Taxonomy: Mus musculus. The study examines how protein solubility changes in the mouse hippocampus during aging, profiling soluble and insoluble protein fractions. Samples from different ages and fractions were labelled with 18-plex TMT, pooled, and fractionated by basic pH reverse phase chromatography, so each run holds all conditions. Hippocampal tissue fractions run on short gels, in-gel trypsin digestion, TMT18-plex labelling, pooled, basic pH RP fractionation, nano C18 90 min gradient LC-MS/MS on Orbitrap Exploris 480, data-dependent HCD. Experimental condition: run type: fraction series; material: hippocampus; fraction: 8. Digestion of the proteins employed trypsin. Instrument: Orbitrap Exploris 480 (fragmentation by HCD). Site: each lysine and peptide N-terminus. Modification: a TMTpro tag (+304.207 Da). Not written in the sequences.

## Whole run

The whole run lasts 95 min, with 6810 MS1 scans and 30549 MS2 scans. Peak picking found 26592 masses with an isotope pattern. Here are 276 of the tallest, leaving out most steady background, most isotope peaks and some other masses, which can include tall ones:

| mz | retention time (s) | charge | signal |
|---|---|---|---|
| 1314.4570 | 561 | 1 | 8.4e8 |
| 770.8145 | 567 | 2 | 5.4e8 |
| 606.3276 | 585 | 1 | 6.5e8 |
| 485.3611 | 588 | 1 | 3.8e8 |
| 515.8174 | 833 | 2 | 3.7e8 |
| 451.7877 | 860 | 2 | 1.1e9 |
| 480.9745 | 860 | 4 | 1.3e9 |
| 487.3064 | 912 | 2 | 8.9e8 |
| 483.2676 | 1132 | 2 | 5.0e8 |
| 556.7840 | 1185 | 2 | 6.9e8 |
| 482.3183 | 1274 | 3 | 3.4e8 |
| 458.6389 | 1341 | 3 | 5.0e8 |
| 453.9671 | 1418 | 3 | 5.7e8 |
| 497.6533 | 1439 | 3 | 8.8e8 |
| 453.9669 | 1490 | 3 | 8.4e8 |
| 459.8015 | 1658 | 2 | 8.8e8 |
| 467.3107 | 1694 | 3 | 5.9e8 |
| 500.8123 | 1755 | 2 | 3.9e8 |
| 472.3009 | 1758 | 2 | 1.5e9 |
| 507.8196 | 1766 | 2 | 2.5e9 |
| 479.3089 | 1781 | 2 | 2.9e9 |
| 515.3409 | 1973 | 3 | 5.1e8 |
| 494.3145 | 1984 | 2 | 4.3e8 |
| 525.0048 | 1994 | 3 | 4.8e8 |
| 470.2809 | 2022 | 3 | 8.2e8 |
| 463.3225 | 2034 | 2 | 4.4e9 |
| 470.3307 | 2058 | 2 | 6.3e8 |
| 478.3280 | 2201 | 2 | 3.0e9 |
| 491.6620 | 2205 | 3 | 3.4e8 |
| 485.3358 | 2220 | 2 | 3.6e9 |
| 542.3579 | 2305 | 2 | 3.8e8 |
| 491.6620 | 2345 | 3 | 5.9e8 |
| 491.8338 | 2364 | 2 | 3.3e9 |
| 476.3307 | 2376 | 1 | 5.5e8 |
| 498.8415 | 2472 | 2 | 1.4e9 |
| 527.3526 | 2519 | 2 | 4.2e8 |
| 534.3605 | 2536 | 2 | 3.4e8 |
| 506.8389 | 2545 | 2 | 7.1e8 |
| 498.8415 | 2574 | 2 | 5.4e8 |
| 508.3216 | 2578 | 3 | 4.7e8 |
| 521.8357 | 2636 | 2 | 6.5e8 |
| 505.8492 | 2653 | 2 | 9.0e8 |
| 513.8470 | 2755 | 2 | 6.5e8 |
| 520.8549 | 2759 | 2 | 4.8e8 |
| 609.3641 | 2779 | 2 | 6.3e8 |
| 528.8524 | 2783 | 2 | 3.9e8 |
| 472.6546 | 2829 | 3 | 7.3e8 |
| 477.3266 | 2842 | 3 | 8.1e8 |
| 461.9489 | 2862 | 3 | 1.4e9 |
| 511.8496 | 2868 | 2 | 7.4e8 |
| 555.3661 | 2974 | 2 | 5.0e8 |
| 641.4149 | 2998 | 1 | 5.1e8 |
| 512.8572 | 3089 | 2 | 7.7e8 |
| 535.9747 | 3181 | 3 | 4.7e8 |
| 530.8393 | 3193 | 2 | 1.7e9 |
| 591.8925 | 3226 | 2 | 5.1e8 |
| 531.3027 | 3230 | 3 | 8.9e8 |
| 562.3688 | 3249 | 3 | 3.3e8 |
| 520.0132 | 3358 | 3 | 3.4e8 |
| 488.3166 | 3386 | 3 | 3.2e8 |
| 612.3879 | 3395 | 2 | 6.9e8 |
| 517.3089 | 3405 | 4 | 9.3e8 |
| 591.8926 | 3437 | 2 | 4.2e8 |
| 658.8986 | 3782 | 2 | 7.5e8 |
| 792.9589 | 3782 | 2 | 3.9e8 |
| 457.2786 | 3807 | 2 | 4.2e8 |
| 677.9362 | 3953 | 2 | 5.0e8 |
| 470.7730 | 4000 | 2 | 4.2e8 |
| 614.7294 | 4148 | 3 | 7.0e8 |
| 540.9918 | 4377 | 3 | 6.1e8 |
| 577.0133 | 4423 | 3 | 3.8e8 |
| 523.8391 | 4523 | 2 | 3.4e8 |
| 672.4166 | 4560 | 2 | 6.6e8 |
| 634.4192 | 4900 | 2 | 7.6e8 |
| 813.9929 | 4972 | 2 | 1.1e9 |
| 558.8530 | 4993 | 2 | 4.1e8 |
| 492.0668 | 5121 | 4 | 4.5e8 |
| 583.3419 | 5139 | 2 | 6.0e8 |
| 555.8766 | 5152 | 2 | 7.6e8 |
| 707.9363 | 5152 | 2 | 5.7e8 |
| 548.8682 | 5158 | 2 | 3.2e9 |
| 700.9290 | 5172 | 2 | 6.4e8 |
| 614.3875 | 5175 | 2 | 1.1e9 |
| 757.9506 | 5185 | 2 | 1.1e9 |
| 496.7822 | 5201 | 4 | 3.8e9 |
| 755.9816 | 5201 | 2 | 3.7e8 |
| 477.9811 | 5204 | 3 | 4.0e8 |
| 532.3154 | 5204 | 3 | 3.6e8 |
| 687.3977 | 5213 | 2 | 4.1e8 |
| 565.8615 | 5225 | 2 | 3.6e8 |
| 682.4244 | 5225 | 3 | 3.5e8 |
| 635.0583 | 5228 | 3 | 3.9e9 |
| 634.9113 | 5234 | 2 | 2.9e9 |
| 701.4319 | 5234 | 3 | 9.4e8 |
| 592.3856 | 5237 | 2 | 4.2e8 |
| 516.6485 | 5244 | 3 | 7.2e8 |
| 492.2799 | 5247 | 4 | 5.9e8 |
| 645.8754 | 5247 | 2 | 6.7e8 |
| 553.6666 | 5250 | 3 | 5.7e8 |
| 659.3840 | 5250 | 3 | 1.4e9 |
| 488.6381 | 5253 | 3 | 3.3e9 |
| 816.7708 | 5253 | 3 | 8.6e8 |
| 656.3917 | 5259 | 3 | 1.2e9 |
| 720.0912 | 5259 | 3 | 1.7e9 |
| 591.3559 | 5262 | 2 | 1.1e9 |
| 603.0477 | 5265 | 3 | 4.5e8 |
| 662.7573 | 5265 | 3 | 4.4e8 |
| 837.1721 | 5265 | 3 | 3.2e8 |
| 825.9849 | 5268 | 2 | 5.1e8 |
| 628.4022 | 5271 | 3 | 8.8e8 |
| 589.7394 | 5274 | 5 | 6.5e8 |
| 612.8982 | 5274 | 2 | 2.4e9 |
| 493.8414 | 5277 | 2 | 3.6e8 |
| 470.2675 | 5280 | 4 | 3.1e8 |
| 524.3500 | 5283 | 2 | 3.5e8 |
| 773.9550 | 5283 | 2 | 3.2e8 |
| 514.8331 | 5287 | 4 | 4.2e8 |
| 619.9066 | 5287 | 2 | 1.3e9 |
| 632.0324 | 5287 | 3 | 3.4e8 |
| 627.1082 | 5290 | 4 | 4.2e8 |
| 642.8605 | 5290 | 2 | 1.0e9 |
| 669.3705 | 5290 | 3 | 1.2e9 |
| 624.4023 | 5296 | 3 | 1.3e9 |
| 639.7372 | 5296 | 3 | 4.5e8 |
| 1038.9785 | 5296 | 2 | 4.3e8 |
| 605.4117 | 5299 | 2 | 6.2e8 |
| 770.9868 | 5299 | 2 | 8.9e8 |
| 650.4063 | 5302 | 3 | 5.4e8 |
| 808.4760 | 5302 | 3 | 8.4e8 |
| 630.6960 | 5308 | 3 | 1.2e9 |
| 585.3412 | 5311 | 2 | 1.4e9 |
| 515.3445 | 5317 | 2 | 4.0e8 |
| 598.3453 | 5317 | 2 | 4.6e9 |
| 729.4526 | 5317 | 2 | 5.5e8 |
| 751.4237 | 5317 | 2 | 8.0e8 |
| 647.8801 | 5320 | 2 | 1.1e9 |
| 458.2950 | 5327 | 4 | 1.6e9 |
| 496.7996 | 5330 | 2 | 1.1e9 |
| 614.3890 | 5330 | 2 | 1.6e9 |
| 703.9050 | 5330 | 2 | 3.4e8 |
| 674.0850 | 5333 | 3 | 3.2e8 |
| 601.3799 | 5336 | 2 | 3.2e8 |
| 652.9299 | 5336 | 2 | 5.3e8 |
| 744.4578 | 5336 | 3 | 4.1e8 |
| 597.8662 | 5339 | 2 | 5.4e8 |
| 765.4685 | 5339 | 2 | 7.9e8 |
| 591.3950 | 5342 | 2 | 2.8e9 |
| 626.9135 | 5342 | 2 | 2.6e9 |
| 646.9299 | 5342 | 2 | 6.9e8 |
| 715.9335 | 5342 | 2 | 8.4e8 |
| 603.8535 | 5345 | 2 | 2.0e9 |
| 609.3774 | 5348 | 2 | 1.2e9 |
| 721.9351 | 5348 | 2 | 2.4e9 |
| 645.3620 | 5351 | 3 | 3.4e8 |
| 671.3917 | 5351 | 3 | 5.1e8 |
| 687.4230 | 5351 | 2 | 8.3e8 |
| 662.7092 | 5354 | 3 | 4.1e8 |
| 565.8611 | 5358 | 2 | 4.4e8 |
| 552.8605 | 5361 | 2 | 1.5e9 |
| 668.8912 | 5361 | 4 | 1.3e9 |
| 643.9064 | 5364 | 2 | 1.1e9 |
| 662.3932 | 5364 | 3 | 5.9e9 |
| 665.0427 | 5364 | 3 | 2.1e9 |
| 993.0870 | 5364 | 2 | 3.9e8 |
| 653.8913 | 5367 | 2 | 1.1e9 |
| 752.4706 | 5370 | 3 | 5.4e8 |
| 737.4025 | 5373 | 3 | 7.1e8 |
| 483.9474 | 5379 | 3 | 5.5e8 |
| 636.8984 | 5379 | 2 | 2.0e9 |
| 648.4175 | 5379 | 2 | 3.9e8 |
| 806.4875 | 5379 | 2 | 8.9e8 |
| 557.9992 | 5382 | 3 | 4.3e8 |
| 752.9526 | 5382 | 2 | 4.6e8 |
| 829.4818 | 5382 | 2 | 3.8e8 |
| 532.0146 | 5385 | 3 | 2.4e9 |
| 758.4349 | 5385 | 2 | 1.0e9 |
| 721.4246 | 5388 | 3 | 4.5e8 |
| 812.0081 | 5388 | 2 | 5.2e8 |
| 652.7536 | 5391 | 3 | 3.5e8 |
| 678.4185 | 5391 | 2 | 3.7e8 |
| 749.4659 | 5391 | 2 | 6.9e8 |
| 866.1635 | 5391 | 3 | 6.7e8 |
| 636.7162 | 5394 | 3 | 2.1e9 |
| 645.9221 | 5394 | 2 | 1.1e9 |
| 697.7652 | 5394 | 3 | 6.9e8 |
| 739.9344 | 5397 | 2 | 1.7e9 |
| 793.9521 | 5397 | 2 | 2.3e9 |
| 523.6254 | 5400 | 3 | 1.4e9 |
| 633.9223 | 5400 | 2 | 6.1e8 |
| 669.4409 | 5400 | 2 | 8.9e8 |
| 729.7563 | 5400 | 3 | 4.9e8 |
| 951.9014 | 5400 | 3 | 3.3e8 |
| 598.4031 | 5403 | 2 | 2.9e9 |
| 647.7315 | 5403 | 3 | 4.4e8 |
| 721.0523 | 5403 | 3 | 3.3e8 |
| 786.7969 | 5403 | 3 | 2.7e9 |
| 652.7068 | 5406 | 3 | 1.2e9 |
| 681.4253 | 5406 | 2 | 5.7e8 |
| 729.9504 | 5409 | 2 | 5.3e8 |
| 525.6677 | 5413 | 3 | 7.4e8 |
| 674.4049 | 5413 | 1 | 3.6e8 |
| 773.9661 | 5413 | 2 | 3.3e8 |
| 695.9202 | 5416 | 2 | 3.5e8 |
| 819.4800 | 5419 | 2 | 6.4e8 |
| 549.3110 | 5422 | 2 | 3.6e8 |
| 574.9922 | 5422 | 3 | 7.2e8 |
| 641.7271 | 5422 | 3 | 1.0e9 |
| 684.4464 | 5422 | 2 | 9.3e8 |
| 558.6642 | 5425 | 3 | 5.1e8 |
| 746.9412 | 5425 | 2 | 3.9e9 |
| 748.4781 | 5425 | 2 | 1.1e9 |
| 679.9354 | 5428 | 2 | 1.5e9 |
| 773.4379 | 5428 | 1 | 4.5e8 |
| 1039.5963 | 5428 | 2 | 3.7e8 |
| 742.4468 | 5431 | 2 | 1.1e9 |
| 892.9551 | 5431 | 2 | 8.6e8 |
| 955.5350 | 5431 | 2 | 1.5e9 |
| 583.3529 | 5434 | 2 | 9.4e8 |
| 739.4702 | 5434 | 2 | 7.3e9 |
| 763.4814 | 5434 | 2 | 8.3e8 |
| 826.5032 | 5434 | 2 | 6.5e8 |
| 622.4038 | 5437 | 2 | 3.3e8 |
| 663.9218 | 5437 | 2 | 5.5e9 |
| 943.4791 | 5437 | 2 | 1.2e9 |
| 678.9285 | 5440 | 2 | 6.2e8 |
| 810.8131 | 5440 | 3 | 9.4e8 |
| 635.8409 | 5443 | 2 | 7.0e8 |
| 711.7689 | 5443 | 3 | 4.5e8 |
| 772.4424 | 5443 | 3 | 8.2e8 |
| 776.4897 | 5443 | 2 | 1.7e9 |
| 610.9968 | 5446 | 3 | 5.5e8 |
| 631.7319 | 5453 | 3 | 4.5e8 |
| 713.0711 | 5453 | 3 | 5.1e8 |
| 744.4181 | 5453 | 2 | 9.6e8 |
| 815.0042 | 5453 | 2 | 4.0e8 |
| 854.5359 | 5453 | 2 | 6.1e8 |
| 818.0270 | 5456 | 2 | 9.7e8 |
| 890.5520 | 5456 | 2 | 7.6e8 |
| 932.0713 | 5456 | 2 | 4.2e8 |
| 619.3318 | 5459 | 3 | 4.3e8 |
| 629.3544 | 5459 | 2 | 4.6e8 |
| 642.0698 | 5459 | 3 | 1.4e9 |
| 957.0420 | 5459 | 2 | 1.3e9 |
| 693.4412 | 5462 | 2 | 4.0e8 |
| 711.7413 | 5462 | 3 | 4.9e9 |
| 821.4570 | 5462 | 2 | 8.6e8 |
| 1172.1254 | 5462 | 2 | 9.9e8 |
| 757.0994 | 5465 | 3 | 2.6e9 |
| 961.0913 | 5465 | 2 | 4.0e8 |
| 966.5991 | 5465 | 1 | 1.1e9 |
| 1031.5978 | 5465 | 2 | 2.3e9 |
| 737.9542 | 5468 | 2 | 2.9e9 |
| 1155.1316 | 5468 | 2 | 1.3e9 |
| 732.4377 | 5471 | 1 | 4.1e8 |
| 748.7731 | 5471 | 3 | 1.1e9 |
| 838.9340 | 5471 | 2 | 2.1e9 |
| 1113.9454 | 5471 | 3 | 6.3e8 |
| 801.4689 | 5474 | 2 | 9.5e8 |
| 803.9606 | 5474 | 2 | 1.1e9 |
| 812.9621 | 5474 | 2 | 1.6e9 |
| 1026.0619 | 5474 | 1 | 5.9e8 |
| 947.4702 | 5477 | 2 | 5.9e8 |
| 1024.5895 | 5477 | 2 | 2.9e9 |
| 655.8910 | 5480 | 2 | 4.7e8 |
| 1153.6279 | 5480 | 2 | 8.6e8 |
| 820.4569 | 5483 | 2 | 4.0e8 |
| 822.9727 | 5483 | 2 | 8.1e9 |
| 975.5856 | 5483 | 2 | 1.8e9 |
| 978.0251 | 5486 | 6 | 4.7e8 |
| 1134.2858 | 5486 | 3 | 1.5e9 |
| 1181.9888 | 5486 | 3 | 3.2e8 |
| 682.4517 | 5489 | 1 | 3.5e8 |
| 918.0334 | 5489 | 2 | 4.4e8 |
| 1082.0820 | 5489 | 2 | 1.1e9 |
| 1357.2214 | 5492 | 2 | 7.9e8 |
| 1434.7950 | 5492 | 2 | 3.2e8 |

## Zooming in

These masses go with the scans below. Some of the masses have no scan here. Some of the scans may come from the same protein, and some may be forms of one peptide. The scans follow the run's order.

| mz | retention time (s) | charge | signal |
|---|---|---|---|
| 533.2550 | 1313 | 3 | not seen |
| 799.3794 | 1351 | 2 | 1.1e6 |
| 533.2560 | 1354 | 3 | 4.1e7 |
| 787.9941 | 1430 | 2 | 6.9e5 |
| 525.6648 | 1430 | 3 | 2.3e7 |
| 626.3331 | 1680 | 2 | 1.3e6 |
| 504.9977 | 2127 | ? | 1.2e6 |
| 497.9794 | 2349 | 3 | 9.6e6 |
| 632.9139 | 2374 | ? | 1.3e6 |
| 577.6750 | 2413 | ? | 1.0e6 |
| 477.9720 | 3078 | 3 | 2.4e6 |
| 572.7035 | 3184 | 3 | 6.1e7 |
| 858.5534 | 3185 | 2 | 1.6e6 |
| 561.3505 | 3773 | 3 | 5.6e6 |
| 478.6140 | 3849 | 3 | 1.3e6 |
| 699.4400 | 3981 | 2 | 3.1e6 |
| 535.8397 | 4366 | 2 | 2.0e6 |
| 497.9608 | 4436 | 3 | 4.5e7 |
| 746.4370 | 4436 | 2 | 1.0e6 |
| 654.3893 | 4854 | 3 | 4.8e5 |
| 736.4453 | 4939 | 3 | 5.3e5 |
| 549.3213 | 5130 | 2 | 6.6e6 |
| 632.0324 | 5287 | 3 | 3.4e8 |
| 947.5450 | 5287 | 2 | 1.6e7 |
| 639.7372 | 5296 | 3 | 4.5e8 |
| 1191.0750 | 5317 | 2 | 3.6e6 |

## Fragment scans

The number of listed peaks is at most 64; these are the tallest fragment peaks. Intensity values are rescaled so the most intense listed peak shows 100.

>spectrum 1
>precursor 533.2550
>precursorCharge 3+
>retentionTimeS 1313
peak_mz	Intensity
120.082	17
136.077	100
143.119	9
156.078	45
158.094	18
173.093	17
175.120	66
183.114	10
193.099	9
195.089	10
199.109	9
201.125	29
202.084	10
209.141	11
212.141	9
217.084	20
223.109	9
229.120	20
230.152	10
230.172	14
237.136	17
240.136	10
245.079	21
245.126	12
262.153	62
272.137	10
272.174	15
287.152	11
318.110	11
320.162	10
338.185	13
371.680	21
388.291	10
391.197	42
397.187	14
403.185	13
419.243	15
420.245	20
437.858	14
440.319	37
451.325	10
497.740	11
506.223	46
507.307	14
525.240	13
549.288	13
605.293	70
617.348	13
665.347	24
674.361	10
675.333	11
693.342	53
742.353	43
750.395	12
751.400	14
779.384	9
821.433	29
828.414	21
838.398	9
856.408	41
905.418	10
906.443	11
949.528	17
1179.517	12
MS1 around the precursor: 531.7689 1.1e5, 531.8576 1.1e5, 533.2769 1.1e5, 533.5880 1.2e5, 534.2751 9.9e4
Putative IDs:
* DEGSYHVDESR	99%
Peak labels: 175.120 y(1) | 262.153 y(2) | 391.197 y(3) | 506.223 y(4) | 605.293 y(5) | 742.353 y(6) | 371.680 y(6)^2 | 905.418 y(7) | 525.240 y(9)^2 | 420.245 b(1) | 549.288 b(2) | 693.342 b(4) | 856.408 b(5) | 158.094 y(1)-NH3 | 245.126 y(2)-NH3 | 675.333 b(4)-H2O | 838.398 b(5)-H2O | 665.347 a(4) | 828.414 a(5) | 209.141 int(HV-CO) | 217.084 int(ES) | 237.136 int(HV) | 245.079 int(DE) | 136.077 immonium Y

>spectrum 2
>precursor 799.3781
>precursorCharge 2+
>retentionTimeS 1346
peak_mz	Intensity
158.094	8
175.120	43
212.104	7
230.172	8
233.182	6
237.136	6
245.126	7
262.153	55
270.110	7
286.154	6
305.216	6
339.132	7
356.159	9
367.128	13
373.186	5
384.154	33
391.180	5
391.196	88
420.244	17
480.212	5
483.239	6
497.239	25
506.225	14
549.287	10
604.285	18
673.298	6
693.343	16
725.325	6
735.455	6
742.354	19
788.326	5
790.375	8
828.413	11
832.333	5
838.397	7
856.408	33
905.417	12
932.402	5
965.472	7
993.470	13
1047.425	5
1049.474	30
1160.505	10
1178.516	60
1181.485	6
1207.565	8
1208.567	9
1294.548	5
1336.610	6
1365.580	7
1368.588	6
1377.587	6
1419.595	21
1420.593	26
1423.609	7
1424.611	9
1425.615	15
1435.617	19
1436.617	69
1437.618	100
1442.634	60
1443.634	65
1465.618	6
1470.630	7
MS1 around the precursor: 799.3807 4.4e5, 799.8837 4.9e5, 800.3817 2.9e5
The same neutral mass as scan 1, at another charge. The peaks in common include scan 1's b(4), b(5), y(1), y(2), y(3), y(4), y(6) and y(7).
Putative IDs:
* DEGSYHVDESR	99%
Peak labels: 175.120 y(1) | 262.153 y(2) | 391.196 y(3) | 506.225 y(4) | 742.354 y(6) | 905.417 y(7) | 1049.474 y(9) | 1178.516 y(10) | 420.244 b(1) | 549.287 b(2) | 693.343 b(4) | 856.408 b(5) | 993.470 b(6) | 497.239 b(6)^2 | 1207.565 b(8) | 604.285 b(8)^2 | 1336.610 b(9) | 158.094 y(1)-NH3 | 245.126 y(2)-NH3 | 373.186 y(3)-H2O | 725.325 y(6)-NH3 | 1160.505 y(10)-H2O | 838.397 b(5)-H2O | 828.413 a(5) | 965.472 a(6) | 790.375 precursor-H2O^2 | 237.136 int(HV) | 305.216 tag ion | 1208.567 b(8) isotope

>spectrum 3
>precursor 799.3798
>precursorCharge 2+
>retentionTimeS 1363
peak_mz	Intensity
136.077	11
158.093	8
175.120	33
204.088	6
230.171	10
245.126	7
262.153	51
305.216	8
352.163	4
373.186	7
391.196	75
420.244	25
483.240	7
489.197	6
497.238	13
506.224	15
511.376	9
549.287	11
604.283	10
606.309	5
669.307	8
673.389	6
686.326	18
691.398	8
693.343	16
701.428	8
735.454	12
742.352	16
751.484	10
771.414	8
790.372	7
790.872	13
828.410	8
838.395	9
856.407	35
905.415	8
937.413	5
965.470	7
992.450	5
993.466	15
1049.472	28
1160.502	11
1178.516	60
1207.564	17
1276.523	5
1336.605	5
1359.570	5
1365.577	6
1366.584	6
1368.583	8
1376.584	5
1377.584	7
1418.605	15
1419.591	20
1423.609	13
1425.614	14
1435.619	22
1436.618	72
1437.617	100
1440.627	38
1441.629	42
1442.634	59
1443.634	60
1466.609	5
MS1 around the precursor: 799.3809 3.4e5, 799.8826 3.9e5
The same neutral mass as scan 1, in a different charge state. The peaks in common include that scan's b(4), b(5), y(1), y(2), y(3), y(4), y(6) and y(7).
Putative IDs:
* DEGSYHVDESR	99%
Peak labels: 175.120 y(1) | 262.153 y(2) | 391.196 y(3) | 506.224 y(4) | 742.352 y(6) | 905.415 y(7) | 992.450 y(8) | 1049.472 y(9) | 1178.516 y(10) | 420.244 b(1) | 549.287 b(2) | 606.309 b(3) | 693.343 b(4) | 856.407 b(5) | 993.466 b(6) | 497.238 b(6)^2 | 1207.564 b(8) | 604.283 b(8)^2 | 1336.605 b(9) | 158.093 y(1)-NH3 | 245.126 y(2)-NH3 | 373.186 y(3)-H2O | 489.197 y(4)-NH3 | 1160.502 y(10)-H2O | 838.395 b(5)-H2O | 828.410 a(5) | 965.470 a(6) | 790.372 precursor-H2O^2 | 790.872 precursor-NH3^2 | 352.163 int(HVD) | 136.077 immonium Y | 305.216 tag ion

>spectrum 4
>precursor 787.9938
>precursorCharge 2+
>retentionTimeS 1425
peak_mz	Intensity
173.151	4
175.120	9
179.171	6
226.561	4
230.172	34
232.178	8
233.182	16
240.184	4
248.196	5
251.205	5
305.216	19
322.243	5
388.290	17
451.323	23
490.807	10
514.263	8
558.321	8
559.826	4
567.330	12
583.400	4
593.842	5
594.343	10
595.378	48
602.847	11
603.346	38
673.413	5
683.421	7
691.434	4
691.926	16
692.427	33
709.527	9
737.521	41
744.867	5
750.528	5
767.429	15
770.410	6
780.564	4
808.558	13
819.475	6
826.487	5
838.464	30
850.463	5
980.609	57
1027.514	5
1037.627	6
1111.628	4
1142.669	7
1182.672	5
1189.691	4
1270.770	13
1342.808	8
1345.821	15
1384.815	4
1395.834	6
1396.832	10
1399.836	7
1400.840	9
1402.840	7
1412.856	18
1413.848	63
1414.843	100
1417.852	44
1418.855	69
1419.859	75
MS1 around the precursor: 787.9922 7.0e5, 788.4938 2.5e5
Putative IDs:
* KAGDGSK	95%
Peak labels: 451.323 y(1) | 595.378 y(3) | 767.429 y(5) | 838.464 y(6) | 737.521 b(1) | 808.558 b(2) | 980.609 b(4) | 490.807 b(4)^2 | 1037.627 b(5) | 709.527 a(1) | 780.564 a(2) | 305.216 tag ion

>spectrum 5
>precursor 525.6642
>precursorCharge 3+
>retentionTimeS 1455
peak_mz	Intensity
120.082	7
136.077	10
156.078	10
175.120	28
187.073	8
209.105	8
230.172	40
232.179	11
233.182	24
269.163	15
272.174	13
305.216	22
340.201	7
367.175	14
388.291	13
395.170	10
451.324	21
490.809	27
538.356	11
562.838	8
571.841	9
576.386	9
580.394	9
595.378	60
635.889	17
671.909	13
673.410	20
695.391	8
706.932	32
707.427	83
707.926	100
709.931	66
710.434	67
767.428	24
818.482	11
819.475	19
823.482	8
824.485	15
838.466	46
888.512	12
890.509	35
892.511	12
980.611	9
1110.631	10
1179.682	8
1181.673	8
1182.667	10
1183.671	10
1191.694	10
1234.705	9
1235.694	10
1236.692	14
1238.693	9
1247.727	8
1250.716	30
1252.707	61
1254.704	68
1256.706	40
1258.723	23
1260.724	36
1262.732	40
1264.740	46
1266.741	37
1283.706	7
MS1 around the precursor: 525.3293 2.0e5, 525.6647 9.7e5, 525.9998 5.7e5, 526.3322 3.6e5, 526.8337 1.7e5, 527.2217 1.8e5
Same neutral mass as scan 4, at another charge and at about the same time. The peaks in common include scan 4's b(4), b(4)^2, y(1), y(3), y(5) and y(6).
Putative IDs:
* KAGDGSK	90%
Peak labels: 451.324 y(1) | 538.356 y(2) | 595.378 y(3) | 767.428 y(5) | 838.466 y(6) | 980.611 b(4) | 490.809 b(4)^2 | 562.838 b(6)^2 | 305.216 tag ion

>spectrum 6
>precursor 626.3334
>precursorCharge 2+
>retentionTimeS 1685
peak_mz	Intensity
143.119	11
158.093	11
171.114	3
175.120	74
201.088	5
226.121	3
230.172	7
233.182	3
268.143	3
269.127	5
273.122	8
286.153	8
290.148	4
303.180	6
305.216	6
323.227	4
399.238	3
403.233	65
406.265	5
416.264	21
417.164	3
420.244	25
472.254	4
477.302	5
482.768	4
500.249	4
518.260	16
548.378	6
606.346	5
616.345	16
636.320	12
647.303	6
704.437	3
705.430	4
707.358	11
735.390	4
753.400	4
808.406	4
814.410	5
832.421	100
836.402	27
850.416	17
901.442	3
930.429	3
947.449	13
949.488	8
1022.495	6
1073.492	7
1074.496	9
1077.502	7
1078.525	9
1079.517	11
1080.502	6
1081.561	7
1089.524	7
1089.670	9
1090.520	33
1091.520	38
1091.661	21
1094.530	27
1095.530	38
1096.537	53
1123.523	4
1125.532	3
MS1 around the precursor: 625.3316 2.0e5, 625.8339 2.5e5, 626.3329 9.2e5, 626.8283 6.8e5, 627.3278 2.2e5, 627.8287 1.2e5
Putative IDs:
* DSEAELQR	99%
Peak labels: 175.120 y(1) | 303.180 y(2) | 416.264 y(3) | 616.345 y(5) | 832.421 y(7) | 420.244 b(1) | 636.320 b(3) | 707.358 b(4) | 836.402 b(5) | 949.488 b(6) | 158.093 y(1)-NH3 | 286.153 y(2)-NH3 | 399.238 y(3)-NH3 | 814.410 y(7)-H2O | 808.406 a(5) | 417.164 int(SEAE) | 305.216 tag ion

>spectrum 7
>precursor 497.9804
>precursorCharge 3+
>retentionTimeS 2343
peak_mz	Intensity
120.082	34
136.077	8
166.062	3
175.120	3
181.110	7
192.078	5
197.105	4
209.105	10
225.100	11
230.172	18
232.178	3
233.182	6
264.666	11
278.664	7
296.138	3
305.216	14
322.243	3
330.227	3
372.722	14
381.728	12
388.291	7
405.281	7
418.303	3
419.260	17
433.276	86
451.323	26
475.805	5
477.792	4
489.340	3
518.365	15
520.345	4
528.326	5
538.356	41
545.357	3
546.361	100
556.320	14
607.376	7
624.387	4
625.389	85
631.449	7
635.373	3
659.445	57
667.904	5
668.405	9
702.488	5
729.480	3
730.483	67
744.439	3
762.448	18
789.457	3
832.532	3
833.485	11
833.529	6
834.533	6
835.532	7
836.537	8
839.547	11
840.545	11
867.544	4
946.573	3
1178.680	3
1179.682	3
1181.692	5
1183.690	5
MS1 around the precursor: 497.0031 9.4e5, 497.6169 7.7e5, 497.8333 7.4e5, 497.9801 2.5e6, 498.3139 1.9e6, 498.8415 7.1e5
Putative IDs:
* QIIAHSSK	99%
Peak labels: 451.323 y(1) | 538.356 y(2) | 625.389 y(3) | 762.448 y(4) | 381.728 y(4)^2 | 833.485 y(5) | 946.573 y(6) | 433.276 b(1) | 546.361 b(2) | 659.445 b(3) | 730.483 b(4) | 867.544 b(5) | 477.792 b(6)^2 | 520.345 y(2)-H2O | 607.376 y(3)-H2O | 744.439 y(4)-H2O | 372.722 y(4)-H2O^2 | 405.281 a(1) | 518.365 a(2) | 631.449 a(3) | 702.488 a(4) | 839.547 a(5) | 181.110 int(AH-CO) | 197.105 int(HS-CO) | 209.105 int(AH) | 225.100 int(HS) | 296.138 int(AHS) | 305.216 tag ion | 840.545 a(5) isotope

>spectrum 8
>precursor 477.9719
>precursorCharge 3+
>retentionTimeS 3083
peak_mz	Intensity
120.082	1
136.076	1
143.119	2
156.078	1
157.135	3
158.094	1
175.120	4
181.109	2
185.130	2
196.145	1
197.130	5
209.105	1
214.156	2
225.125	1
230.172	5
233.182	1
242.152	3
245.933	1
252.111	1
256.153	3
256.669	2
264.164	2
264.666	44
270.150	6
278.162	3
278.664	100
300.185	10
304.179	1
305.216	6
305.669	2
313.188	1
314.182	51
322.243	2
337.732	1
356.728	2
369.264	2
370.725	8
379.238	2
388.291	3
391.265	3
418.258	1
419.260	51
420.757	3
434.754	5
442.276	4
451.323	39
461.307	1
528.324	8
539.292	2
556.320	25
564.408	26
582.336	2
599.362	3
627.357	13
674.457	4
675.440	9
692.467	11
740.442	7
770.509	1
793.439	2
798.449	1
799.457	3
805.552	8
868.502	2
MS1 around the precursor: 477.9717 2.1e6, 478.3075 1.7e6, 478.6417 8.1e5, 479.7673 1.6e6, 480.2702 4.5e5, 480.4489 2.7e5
Putative IDs:
* NHALQIK	99%
Peak labels: 451.323 y(1) | 564.408 y(2) | 692.467 y(3) | 805.552 y(4) | 419.260 b(1) | 556.320 b(2) | 278.664 b(2)^2 | 627.357 b(3) | 314.182 b(3)^2 | 740.442 b(4) | 370.725 b(4)^2 | 868.502 b(5) | 434.754 b(5)^2 | 674.457 y(3)-H2O | 675.440 y(3)-NH3 | 539.292 b(2)-NH3 | 270.150 b(2)-NH3^2 | 305.669 b(3)-NH3^2 | 391.265 a(1) | 528.324 a(2) | 599.362 a(3) | 157.135 int(AL-CO) | 181.109 int(HA-CO) | 185.130 int(AL) | 209.105 int(HA) | 214.156 int(LQ-CO) | 242.152 int(LQ) | 313.188 int(ALQ) | 305.216 tag ion

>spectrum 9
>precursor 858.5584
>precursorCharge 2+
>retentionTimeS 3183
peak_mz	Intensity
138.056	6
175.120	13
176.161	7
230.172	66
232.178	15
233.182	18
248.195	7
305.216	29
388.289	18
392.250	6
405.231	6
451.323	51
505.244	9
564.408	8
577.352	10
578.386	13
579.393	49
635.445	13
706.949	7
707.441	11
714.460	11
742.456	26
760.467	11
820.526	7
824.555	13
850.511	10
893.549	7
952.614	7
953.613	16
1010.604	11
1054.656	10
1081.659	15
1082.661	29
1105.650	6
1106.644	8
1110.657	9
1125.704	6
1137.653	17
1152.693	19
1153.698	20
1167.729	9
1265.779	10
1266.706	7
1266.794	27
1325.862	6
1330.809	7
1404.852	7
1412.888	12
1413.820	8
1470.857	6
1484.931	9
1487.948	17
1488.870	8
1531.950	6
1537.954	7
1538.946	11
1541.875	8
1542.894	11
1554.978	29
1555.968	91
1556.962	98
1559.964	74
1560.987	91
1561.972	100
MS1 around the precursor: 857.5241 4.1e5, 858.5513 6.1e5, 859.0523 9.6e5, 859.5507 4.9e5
Putative IDs:
* SKQEALK	90%
Peak labels: 451.323 y(1) | 564.408 y(2) | 635.445 y(3) | 392.250 b(1) | 824.555 b(2) | 952.614 b(3) | 1081.659 b(4) | 1152.693 b(5) | 1265.779 b(6) | 305.216 tag ion | 1153.698 b(5) isotope

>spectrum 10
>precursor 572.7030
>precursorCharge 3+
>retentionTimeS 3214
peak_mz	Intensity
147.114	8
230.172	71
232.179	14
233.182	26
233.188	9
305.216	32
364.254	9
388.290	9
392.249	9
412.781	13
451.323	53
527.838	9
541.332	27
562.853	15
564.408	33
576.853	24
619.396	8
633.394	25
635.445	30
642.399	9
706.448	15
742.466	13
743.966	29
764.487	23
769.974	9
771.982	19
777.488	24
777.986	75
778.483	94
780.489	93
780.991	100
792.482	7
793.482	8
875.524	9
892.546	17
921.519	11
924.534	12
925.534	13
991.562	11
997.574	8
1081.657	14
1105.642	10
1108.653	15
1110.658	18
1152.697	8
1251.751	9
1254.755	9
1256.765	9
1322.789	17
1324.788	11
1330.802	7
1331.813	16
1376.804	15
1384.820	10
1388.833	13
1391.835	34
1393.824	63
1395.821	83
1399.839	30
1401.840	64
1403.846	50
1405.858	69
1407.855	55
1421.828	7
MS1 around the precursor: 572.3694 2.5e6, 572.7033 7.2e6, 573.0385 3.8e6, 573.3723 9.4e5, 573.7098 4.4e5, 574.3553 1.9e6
The same neutral mass as scan 9, at another charge. Shared peaks include scan 9's b(1), b(4), b(5), y(1), y(2) and y(3).
Putative IDs:
* SKQEALK	99%
Peak labels: 451.323 y(1) | 564.408 y(2) | 635.445 y(3) | 764.487 y(4) | 892.546 y(5) | 392.249 b(1) | 412.781 b(2)^2 | 1081.657 b(4) | 541.332 b(4)^2 | 1152.697 b(5) | 576.853 b(5)^2 | 633.394 b(6)^2 | 875.524 y(5)-NH3 | 364.254 a(1) | 305.216 tag ion

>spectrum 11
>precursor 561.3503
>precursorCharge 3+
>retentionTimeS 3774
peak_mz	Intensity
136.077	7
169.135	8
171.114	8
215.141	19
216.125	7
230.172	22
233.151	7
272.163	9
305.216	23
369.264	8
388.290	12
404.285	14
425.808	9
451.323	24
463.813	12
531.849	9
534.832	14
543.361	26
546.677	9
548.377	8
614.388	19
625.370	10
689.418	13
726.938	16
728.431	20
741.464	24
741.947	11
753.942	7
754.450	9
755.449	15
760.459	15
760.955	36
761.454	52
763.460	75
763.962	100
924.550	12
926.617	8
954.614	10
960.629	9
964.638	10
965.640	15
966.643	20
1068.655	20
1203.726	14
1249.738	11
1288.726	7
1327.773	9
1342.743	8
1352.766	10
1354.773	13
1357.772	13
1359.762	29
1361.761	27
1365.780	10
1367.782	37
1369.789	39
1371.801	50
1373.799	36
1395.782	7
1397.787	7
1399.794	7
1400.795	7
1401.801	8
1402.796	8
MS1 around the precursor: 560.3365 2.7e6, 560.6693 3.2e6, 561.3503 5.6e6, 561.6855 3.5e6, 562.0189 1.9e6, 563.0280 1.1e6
Putative IDs:
* VRPTPVNYK	99%
Peak labels: 451.323 y(1) | 614.388 y(2) | 728.431 y(3) | 924.550 y(5) | 404.285 b(1) | 954.614 b(6) | 1068.655 b(7) | 534.832 b(7)^2 | 543.361 b(2)-NH3 | 741.464 b(4)-NH3 | 926.617 a(6) | 136.077 immonium Y | 305.216 tag ion

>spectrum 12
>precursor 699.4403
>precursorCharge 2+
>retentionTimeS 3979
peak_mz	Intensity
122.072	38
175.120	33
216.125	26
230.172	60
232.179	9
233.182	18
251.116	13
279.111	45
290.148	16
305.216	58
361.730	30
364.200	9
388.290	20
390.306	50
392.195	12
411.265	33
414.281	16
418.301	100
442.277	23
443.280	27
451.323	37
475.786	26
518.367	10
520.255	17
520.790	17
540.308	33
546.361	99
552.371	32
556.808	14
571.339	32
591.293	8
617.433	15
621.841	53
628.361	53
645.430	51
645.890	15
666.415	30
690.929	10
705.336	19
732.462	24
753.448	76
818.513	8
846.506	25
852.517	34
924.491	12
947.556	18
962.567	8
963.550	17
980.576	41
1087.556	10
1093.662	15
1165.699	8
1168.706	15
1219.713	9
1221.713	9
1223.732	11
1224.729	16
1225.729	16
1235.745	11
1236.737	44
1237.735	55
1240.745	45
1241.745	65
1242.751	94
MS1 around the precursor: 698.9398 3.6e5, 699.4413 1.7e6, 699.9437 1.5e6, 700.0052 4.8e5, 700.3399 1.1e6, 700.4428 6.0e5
Putative IDs:
* IQVSNTK	99%
Peak labels: 451.323 y(1) | 552.371 y(2) | 666.415 y(3) | 753.448 y(4) | 852.517 y(5) | 980.576 y(6) | 418.301 b(1) | 546.361 b(2) | 645.430 b(3) | 732.462 b(4) | 846.506 b(5) | 947.556 b(6) | 962.567 y(6)-H2O | 963.550 y(6)-NH3 | 390.306 a(1) | 518.367 a(2) | 617.433 a(3) | 818.513 a(5) | 690.929 precursor-NH3^2 | 305.216 tag ion

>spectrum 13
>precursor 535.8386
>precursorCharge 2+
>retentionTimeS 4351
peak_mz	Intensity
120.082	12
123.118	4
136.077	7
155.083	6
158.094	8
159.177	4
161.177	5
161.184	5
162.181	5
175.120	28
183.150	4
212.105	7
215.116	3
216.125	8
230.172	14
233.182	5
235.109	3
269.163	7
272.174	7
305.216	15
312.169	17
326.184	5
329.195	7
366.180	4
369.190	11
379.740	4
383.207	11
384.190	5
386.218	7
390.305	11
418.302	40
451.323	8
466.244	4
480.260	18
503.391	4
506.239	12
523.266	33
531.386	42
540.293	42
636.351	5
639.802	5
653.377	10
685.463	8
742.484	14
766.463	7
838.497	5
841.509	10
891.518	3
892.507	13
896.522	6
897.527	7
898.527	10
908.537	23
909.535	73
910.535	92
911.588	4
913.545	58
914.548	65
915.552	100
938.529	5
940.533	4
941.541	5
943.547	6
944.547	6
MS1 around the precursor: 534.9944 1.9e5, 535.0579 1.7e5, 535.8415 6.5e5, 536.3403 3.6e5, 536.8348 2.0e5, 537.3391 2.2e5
Putative IDs:
* LLPGGPGR	98%
Peak labels: 175.120 y(1) | 329.195 y(3) | 386.218 y(4) | 540.293 y(6) | 653.377 y(7) | 418.302 b(1) | 531.386 b(2) | 685.463 b(4) | 742.484 b(5) | 158.094 y(1)-NH3 | 215.116 y(2)-NH3 | 312.169 y(3)-NH3 | 369.190 y(4)-NH3 | 523.266 y(6)-NH3 | 636.351 y(7)-NH3 | 390.305 a(1) | 503.391 a(2) | 212.105 int(PGG) | 366.180 int(PGGPG) | 305.216 tag ion

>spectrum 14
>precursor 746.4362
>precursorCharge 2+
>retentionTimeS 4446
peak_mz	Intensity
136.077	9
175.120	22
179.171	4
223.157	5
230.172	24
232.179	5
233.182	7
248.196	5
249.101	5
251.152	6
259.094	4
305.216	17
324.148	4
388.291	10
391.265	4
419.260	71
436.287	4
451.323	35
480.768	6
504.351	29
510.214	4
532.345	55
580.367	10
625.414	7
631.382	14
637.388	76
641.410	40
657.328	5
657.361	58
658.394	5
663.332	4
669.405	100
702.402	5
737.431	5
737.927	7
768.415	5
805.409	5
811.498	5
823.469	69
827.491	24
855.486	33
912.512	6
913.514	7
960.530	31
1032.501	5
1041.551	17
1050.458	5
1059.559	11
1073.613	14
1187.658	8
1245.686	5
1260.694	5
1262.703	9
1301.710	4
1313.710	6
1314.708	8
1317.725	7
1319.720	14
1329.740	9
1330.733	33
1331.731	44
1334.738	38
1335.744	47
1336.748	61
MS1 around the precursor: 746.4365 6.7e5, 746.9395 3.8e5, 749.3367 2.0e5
Putative IDs:
* NLHWGEK	99%
Peak labels: 451.323 y(1) | 580.367 y(2) | 637.388 y(3) | 823.469 y(4) | 960.530 y(5) | 480.768 y(5)^2 | 1073.613 y(6) | 419.260 b(1) | 532.345 b(2) | 669.405 b(3) | 855.486 b(4) | 912.512 b(5) | 1041.551 b(6) | 391.265 a(1) | 504.351 a(2) | 641.410 a(3) | 827.491 a(4) | 737.431 precursor-H2O^2 | 737.927 precursor-NH3^2 | 223.157 int(LH-CO) | 251.152 int(LH) | 324.148 int(HW) | 510.214 int(HWGE) | 305.216 tag ion

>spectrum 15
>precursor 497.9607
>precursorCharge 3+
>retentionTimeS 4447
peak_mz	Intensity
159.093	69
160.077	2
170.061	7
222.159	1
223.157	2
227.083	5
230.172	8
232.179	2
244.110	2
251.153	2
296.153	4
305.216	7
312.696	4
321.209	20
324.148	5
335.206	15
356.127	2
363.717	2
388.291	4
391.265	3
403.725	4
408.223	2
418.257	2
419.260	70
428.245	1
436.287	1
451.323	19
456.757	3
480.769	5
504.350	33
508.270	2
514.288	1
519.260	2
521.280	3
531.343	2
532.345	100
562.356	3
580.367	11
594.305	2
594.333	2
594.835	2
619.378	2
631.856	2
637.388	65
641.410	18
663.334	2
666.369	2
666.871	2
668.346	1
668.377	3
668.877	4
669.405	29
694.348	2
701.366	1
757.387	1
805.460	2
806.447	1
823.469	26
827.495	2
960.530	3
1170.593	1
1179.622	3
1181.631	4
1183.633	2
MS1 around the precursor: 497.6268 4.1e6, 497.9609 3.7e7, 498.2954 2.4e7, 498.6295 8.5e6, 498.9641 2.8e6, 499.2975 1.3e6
Same neutral mass as scan 14, at another charge and at about the same time. Shared peaks include that scan's b(2), b(3), y(1), y(2), y(3), y(4), y(5) and y(5)^2.
Putative IDs:
* NLHWGEK	99%
Peak labels: 451.323 y(1) | 580.367 y(2) | 637.388 y(3) | 823.469 y(4) | 960.530 y(5) | 480.769 y(5)^2 | 419.260 b(1) | 532.345 b(2) | 669.405 b(3) | 335.206 b(3)^2 | 428.245 b(4)^2 | 456.757 b(5)^2 | 521.280 b(6)^2 | 562.356 y(2)-H2O | 619.378 y(3)-H2O | 805.460 y(4)-H2O | 806.447 y(4)-NH3 | 403.725 y(4)-NH3^2 | 391.265 a(1) | 504.350 a(2) | 641.410 a(3) | 223.157 int(LH-CO) | 244.110 int(WG) | 251.153 int(LH) | 296.153 int(HW-CO) | 324.148 int(HW) | 159.093 immonium W | 305.216 tag ion

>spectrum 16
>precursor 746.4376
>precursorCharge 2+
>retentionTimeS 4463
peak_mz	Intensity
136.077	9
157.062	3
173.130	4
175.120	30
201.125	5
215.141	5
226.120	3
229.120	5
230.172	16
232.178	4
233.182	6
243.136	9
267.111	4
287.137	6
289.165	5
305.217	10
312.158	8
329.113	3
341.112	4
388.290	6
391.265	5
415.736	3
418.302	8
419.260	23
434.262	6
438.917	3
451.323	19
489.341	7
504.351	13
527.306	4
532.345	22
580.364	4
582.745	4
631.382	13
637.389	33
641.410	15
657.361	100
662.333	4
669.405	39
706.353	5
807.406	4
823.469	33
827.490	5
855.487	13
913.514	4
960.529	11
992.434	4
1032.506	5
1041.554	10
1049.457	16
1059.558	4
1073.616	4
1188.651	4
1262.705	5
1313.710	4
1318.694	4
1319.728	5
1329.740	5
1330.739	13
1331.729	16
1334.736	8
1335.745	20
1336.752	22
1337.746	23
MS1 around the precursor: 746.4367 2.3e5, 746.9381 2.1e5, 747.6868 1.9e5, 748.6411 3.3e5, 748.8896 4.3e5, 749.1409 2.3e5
Same neutral mass as scan 15, at another charge and at about the same time. The peaks in common include that scan's b(1), b(2), b(3), y(1), y(2), y(3), y(4) and y(5).
Putative IDs:
* NLHWGEK	99%
Peak labels: 451.323 y(1) | 580.364 y(2) | 637.389 y(3) | 823.469 y(4) | 960.529 y(5) | 1073.616 y(6) | 419.260 b(1) | 532.345 b(2) | 669.405 b(3) | 855.487 b(4) | 1041.554 b(6) | 391.265 a(1) | 504.351 a(2) | 641.410 a(3) | 827.490 a(4) | 305.217 tag ion

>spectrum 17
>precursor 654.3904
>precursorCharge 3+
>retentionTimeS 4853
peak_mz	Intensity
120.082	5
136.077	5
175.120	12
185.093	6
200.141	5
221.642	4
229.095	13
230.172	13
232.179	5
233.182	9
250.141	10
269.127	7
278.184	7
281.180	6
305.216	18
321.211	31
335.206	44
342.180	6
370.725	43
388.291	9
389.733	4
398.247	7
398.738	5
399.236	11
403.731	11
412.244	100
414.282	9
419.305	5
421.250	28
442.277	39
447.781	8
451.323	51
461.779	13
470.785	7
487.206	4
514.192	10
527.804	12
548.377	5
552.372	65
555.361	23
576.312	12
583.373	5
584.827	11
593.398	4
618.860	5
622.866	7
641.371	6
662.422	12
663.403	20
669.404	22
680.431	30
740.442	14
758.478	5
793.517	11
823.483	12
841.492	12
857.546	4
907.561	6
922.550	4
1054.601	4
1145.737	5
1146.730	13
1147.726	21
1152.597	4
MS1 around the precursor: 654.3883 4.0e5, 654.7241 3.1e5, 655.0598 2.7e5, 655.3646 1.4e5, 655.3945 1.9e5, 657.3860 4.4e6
Putative IDs:
* HLNATVNNLQTK	99%
Peak labels: 451.323 y(1) | 552.372 y(2) | 680.431 y(3) | 793.517 y(4) | 907.561 y(5) | 442.277 b(1) | 221.642 b(1)^2 | 555.361 b(2) | 278.184 b(2)^2 | 669.404 b(3) | 335.206 b(3)^2 | 740.442 b(4) | 370.725 b(4)^2 | 841.492 b(5) | 421.250 b(5)^2 | 470.785 b(6)^2 | 1054.601 b(7) | 527.804 b(7)^2 | 584.827 b(8)^2 | 641.371 b(9)^2 | 662.422 y(3)-H2O | 663.403 y(3)-NH3 | 823.483 b(5)-H2O | 412.244 b(5)-H2O^2 | 922.550 b(6)-H2O | 461.779 b(6)-H2O^2 | 576.312 b(8)-NH3^2 | 414.282 a(1) | 229.095 int(NN) | 342.180 int(NNL) | 305.216 tag ion

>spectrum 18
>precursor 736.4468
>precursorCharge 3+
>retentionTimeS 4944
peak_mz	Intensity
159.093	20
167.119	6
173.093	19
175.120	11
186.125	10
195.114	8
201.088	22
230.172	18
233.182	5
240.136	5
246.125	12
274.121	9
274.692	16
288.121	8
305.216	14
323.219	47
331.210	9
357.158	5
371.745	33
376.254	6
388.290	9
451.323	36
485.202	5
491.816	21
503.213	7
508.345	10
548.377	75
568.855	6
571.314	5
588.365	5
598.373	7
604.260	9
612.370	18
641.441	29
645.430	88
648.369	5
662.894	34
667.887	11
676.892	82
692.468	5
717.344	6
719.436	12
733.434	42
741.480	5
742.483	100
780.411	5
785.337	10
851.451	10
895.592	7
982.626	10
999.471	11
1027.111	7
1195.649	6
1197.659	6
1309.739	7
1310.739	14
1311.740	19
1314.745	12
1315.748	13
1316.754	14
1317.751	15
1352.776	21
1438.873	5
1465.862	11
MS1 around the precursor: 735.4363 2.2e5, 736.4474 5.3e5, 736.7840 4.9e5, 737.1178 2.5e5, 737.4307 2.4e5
Putative IDs:
* KGTSPGSELPPPK	90%
Peak labels: 451.323 y(1) | 548.377 y(2) | 274.692 y(2)^2 | 645.430 y(3) | 323.219 y(3)^2 | 742.483 y(4) | 371.745 y(4)^2 | 895.592 b(3) | 982.626 b(4) | 491.816 b(4)^2 | 568.855 b(6)^2 | 612.370 b(7)^2 | 1352.776 b(8) | 676.892 b(8)^2 | 1465.862 b(9) | 733.434 b(9)^2 | 648.369 y(10)-NH3^2 | 667.887 b(8)-H2O^2 | 167.119 int(PP-CO) | 195.114 int(PP) | 305.216 tag ion

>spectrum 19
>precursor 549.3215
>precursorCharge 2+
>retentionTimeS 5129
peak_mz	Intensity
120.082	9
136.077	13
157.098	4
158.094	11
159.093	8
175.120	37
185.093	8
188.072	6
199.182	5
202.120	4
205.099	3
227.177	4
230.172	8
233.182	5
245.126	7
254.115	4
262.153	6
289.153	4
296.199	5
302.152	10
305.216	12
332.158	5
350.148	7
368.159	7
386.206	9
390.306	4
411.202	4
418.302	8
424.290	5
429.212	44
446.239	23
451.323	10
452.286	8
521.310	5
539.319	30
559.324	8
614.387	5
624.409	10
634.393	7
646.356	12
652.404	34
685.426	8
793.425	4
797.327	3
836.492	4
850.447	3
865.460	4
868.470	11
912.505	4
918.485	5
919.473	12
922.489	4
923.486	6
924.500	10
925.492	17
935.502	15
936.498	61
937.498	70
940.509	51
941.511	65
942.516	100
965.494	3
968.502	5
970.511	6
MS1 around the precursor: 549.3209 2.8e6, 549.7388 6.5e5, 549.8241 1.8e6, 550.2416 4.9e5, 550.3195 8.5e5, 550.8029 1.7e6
Putative IDs:
* FSLPSSR	95%
Peak labels: 175.120 y(1) | 262.153 y(2) | 446.239 y(4) | 559.324 y(5) | 646.356 y(6) | 452.286 b(1) | 539.319 b(2) | 652.404 b(3) | 836.492 b(5) | 158.094 y(1)-NH3 | 245.126 y(2)-NH3 | 332.158 y(3)-NH3 | 429.212 y(4)-NH3 | 521.310 b(2)-H2O | 634.393 b(3)-H2O | 424.290 a(1) | 624.409 a(3) | 120.082 immonium F | 305.216 tag ion

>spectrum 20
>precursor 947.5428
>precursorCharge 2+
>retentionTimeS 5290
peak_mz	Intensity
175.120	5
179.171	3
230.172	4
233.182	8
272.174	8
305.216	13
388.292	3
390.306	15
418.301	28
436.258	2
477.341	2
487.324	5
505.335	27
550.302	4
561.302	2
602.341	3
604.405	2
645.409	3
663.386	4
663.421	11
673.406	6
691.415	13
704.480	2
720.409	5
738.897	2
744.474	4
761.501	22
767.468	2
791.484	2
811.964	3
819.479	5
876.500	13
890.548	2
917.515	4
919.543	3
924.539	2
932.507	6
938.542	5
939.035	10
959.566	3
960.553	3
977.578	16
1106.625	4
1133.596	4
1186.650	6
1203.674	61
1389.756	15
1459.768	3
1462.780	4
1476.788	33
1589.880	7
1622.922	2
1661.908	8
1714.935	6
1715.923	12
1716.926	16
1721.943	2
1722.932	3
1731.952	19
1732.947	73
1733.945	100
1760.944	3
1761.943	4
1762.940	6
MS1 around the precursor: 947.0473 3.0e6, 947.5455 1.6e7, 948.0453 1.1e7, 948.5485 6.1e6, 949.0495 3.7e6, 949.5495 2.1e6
Putative IDs:
* LSWPESEGKPR	99%
Peak labels: 175.120 y(1) | 272.174 y(2) | 704.480 y(3) | 761.501 y(4) | 890.548 y(5) | 977.578 y(6) | 1106.625 y(7) | 1203.674 y(8) | 602.341 y(8)^2 | 1389.756 y(9) | 1476.788 y(10) | 738.897 y(10)^2 | 418.301 b(1) | 505.335 b(2) | 691.415 b(3) | 917.515 b(5) | 1133.596 b(7) | 1622.922 b(9) | 811.964 b(9)^2 | 744.474 y(4)-NH3 | 959.566 y(6)-H2O | 960.553 y(6)-NH3 | 1186.650 y(8)-NH3 | 1459.768 y(10)-NH3 | 487.324 b(2)-H2O | 673.406 b(3)-H2O | 390.306 a(1) | 477.341 a(2) | 663.421 a(3) | 938.542 precursor-H2O^2 | 939.035 precursor-NH3^2 | 932.507 int(PESEGK) | 305.216 tag ion

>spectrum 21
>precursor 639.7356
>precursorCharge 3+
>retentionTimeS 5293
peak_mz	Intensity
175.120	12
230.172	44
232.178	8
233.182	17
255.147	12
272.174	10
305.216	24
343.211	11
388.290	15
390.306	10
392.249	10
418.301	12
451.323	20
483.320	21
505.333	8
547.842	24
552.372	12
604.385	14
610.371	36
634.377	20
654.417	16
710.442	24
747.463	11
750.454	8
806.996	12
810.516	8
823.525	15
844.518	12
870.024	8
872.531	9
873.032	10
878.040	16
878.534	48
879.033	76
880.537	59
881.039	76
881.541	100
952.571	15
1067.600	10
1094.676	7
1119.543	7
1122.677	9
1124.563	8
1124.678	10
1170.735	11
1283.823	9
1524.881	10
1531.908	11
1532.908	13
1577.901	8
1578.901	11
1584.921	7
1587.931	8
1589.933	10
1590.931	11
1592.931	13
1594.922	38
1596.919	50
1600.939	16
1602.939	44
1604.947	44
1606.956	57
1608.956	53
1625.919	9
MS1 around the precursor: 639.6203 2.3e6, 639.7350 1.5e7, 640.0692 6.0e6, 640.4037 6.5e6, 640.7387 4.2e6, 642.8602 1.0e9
Putative IDs:
* SLEIQKPAVAPR	90%
Peak labels: 175.120 y(1) | 272.174 y(2) | 343.211 y(3) | 610.371 y(6) | 1170.735 y(8) | 1283.823 y(9) | 392.249 b(1) | 505.333 b(2) | 634.377 b(3) | 747.463 b(4) | 654.417 b(6)^2 | 255.147 y(2)-NH3 | 305.216 tag ion

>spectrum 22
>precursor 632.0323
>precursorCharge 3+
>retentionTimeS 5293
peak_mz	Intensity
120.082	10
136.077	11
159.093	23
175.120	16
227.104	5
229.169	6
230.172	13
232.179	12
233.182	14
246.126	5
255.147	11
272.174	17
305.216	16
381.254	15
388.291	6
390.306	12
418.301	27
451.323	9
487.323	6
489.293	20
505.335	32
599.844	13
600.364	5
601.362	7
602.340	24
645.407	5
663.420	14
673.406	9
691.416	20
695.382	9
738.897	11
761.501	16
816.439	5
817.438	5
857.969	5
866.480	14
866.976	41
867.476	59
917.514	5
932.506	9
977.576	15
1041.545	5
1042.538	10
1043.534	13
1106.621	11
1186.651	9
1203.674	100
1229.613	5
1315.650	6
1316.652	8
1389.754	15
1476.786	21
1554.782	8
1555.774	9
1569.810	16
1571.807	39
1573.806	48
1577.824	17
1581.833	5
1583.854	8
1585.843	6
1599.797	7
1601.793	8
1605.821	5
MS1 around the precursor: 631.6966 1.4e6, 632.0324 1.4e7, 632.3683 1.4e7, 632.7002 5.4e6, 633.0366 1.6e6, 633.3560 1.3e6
Same neutral mass as scan 20, in a different charge state and at about the same time. The peaks in common include that scan's y(4), y(6), y(7), y(8), y(8)^2, y(9), y(10) and y(10)^2.
Putative IDs:
* LSWPESEGKPR	99%
Peak labels: 175.120 y(1) | 272.174 y(2) | 761.501 y(4) | 381.254 y(4)^2 | 977.576 y(6) | 489.293 y(6)^2 | 1106.621 y(7) | 1203.674 y(8) | 602.340 y(8)^2 | 1389.754 y(9) | 695.382 y(9)^2 | 1476.786 y(10) | 738.897 y(10)^2 | 418.301 b(1) | 505.335 b(2) | 691.416 b(3) | 917.514 b(5) | 255.147 y(2)-NH3 | 1186.651 y(8)-NH3 | 487.323 b(2)-H2O | 673.406 b(3)-H2O | 390.306 a(1) | 663.420 a(3) | 227.104 int(PE) | 932.506 int(PESEGK) | 159.093 immonium W | 305.216 tag ion

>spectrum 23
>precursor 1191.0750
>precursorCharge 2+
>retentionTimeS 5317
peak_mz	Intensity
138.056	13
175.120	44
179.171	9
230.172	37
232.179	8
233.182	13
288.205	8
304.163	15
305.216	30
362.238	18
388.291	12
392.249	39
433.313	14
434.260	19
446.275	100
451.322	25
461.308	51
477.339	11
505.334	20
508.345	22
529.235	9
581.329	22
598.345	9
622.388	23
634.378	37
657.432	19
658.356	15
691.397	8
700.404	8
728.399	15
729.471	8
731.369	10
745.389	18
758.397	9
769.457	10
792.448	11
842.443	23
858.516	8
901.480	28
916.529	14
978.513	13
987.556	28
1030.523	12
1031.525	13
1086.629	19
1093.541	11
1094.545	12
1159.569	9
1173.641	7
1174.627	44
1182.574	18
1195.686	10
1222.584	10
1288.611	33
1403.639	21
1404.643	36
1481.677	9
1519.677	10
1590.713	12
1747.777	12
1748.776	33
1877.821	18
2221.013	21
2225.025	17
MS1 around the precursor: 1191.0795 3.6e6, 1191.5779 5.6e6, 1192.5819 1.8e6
Putative IDs:
* SIEGTADDEEEGVSPDSAIR	99%
Peak labels: 175.120 y(1) | 288.205 y(2) | 446.275 y(4) | 658.356 y(6) | 745.389 y(7) | 901.480 y(9) | 1030.523 y(10) | 1159.569 y(11) | 1288.611 y(12) | 1403.639 y(13) | 1747.777 y(17) | 392.249 b(1) | 505.334 b(2) | 634.378 b(3) | 691.397 b(4) | 792.448 b(5) | 978.513 b(7) | 1093.541 b(8) | 1222.584 b(9) | 1519.677 b(12)-H2O | 477.339 a(2) | 305.216 tag ion | 1031.525 y(10) isotope | 1094.545 b(8) isotope

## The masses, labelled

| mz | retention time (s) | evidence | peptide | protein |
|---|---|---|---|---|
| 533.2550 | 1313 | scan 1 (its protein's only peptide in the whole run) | DEGSYHVDESR | Nrxn1 (rests on one peptide) |
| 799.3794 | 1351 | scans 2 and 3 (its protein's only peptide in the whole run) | DEGSYHVDESR | Nrxn1 (rests on one peptide) |
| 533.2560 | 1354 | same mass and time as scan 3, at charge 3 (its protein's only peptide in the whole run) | DEGSYHVDESR | Nrxn1 (rests on one peptide) |
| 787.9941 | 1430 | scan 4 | KAGDGSK | Capzb (or a close relative) |
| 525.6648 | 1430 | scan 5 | KAGDGSK | Capzb (or a close relative) |
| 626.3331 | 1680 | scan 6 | DSEAELQR | Septin7 |
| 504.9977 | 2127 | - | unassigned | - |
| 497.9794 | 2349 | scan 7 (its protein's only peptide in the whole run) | QIIAHSSK | Rab3gap1 (rests on one peptide) |
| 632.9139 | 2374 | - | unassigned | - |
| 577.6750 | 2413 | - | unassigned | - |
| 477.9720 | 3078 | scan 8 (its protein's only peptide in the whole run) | NHALQIK | Alg11 (rests on one peptide) |
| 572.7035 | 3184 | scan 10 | SKQEALK | Capzb (or a close relative) |
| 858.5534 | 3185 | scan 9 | SKQEALK | Capzb (or a close relative) |
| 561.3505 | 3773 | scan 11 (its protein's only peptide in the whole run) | VRPTPVNYK | Fastkd2 (rests on one peptide) |
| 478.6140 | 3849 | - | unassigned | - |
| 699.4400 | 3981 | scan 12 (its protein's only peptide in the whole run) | IQVSNTK | Bltp3b (rests on one peptide) |
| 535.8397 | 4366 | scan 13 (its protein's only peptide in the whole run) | LLPGGPGR | Tmem178a (rests on one peptide) |
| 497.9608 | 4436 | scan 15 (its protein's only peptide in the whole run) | NLHWGEK | Slc25a46 (rests on one peptide) |
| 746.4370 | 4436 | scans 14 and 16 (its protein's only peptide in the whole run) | NLHWGEK | Slc25a46 (rests on one peptide) |
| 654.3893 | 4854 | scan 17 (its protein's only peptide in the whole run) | HLNATVNNLQTK | Rufy3 (rests on one peptide) |
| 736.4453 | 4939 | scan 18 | KGTSPGSELPPPK | Prrc2a |
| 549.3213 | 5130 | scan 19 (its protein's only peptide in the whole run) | FSLPSSR | Plxnc1 (rests on one peptide) |
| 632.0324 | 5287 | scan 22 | LSWPESEGKPR | Agap2 |
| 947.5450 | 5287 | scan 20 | LSWPESEGKPR | Agap2 |
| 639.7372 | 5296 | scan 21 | SLEIQKPAVAPR | Prrc2a |
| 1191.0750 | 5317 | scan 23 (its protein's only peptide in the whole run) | SIEGTADDEEEGVSPDSAIR | Pds5a (rests on one peptide) |

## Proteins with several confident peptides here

- Scans 4, 5, 9 and 10: 2 peptides of Isoform 2 of F-actin-capping protein subunit beta (Capzb, P47757-2). These scans cover residues 136-142 and 253-259 of its 272 residues. Each could also come from a close relative.
- Scans 18 and 21: 2 peptides of Protein PRRC2A (Prrc2a, Q7TSC1). These scans cover residues 30-41 and 375-387 of its 2158 residues.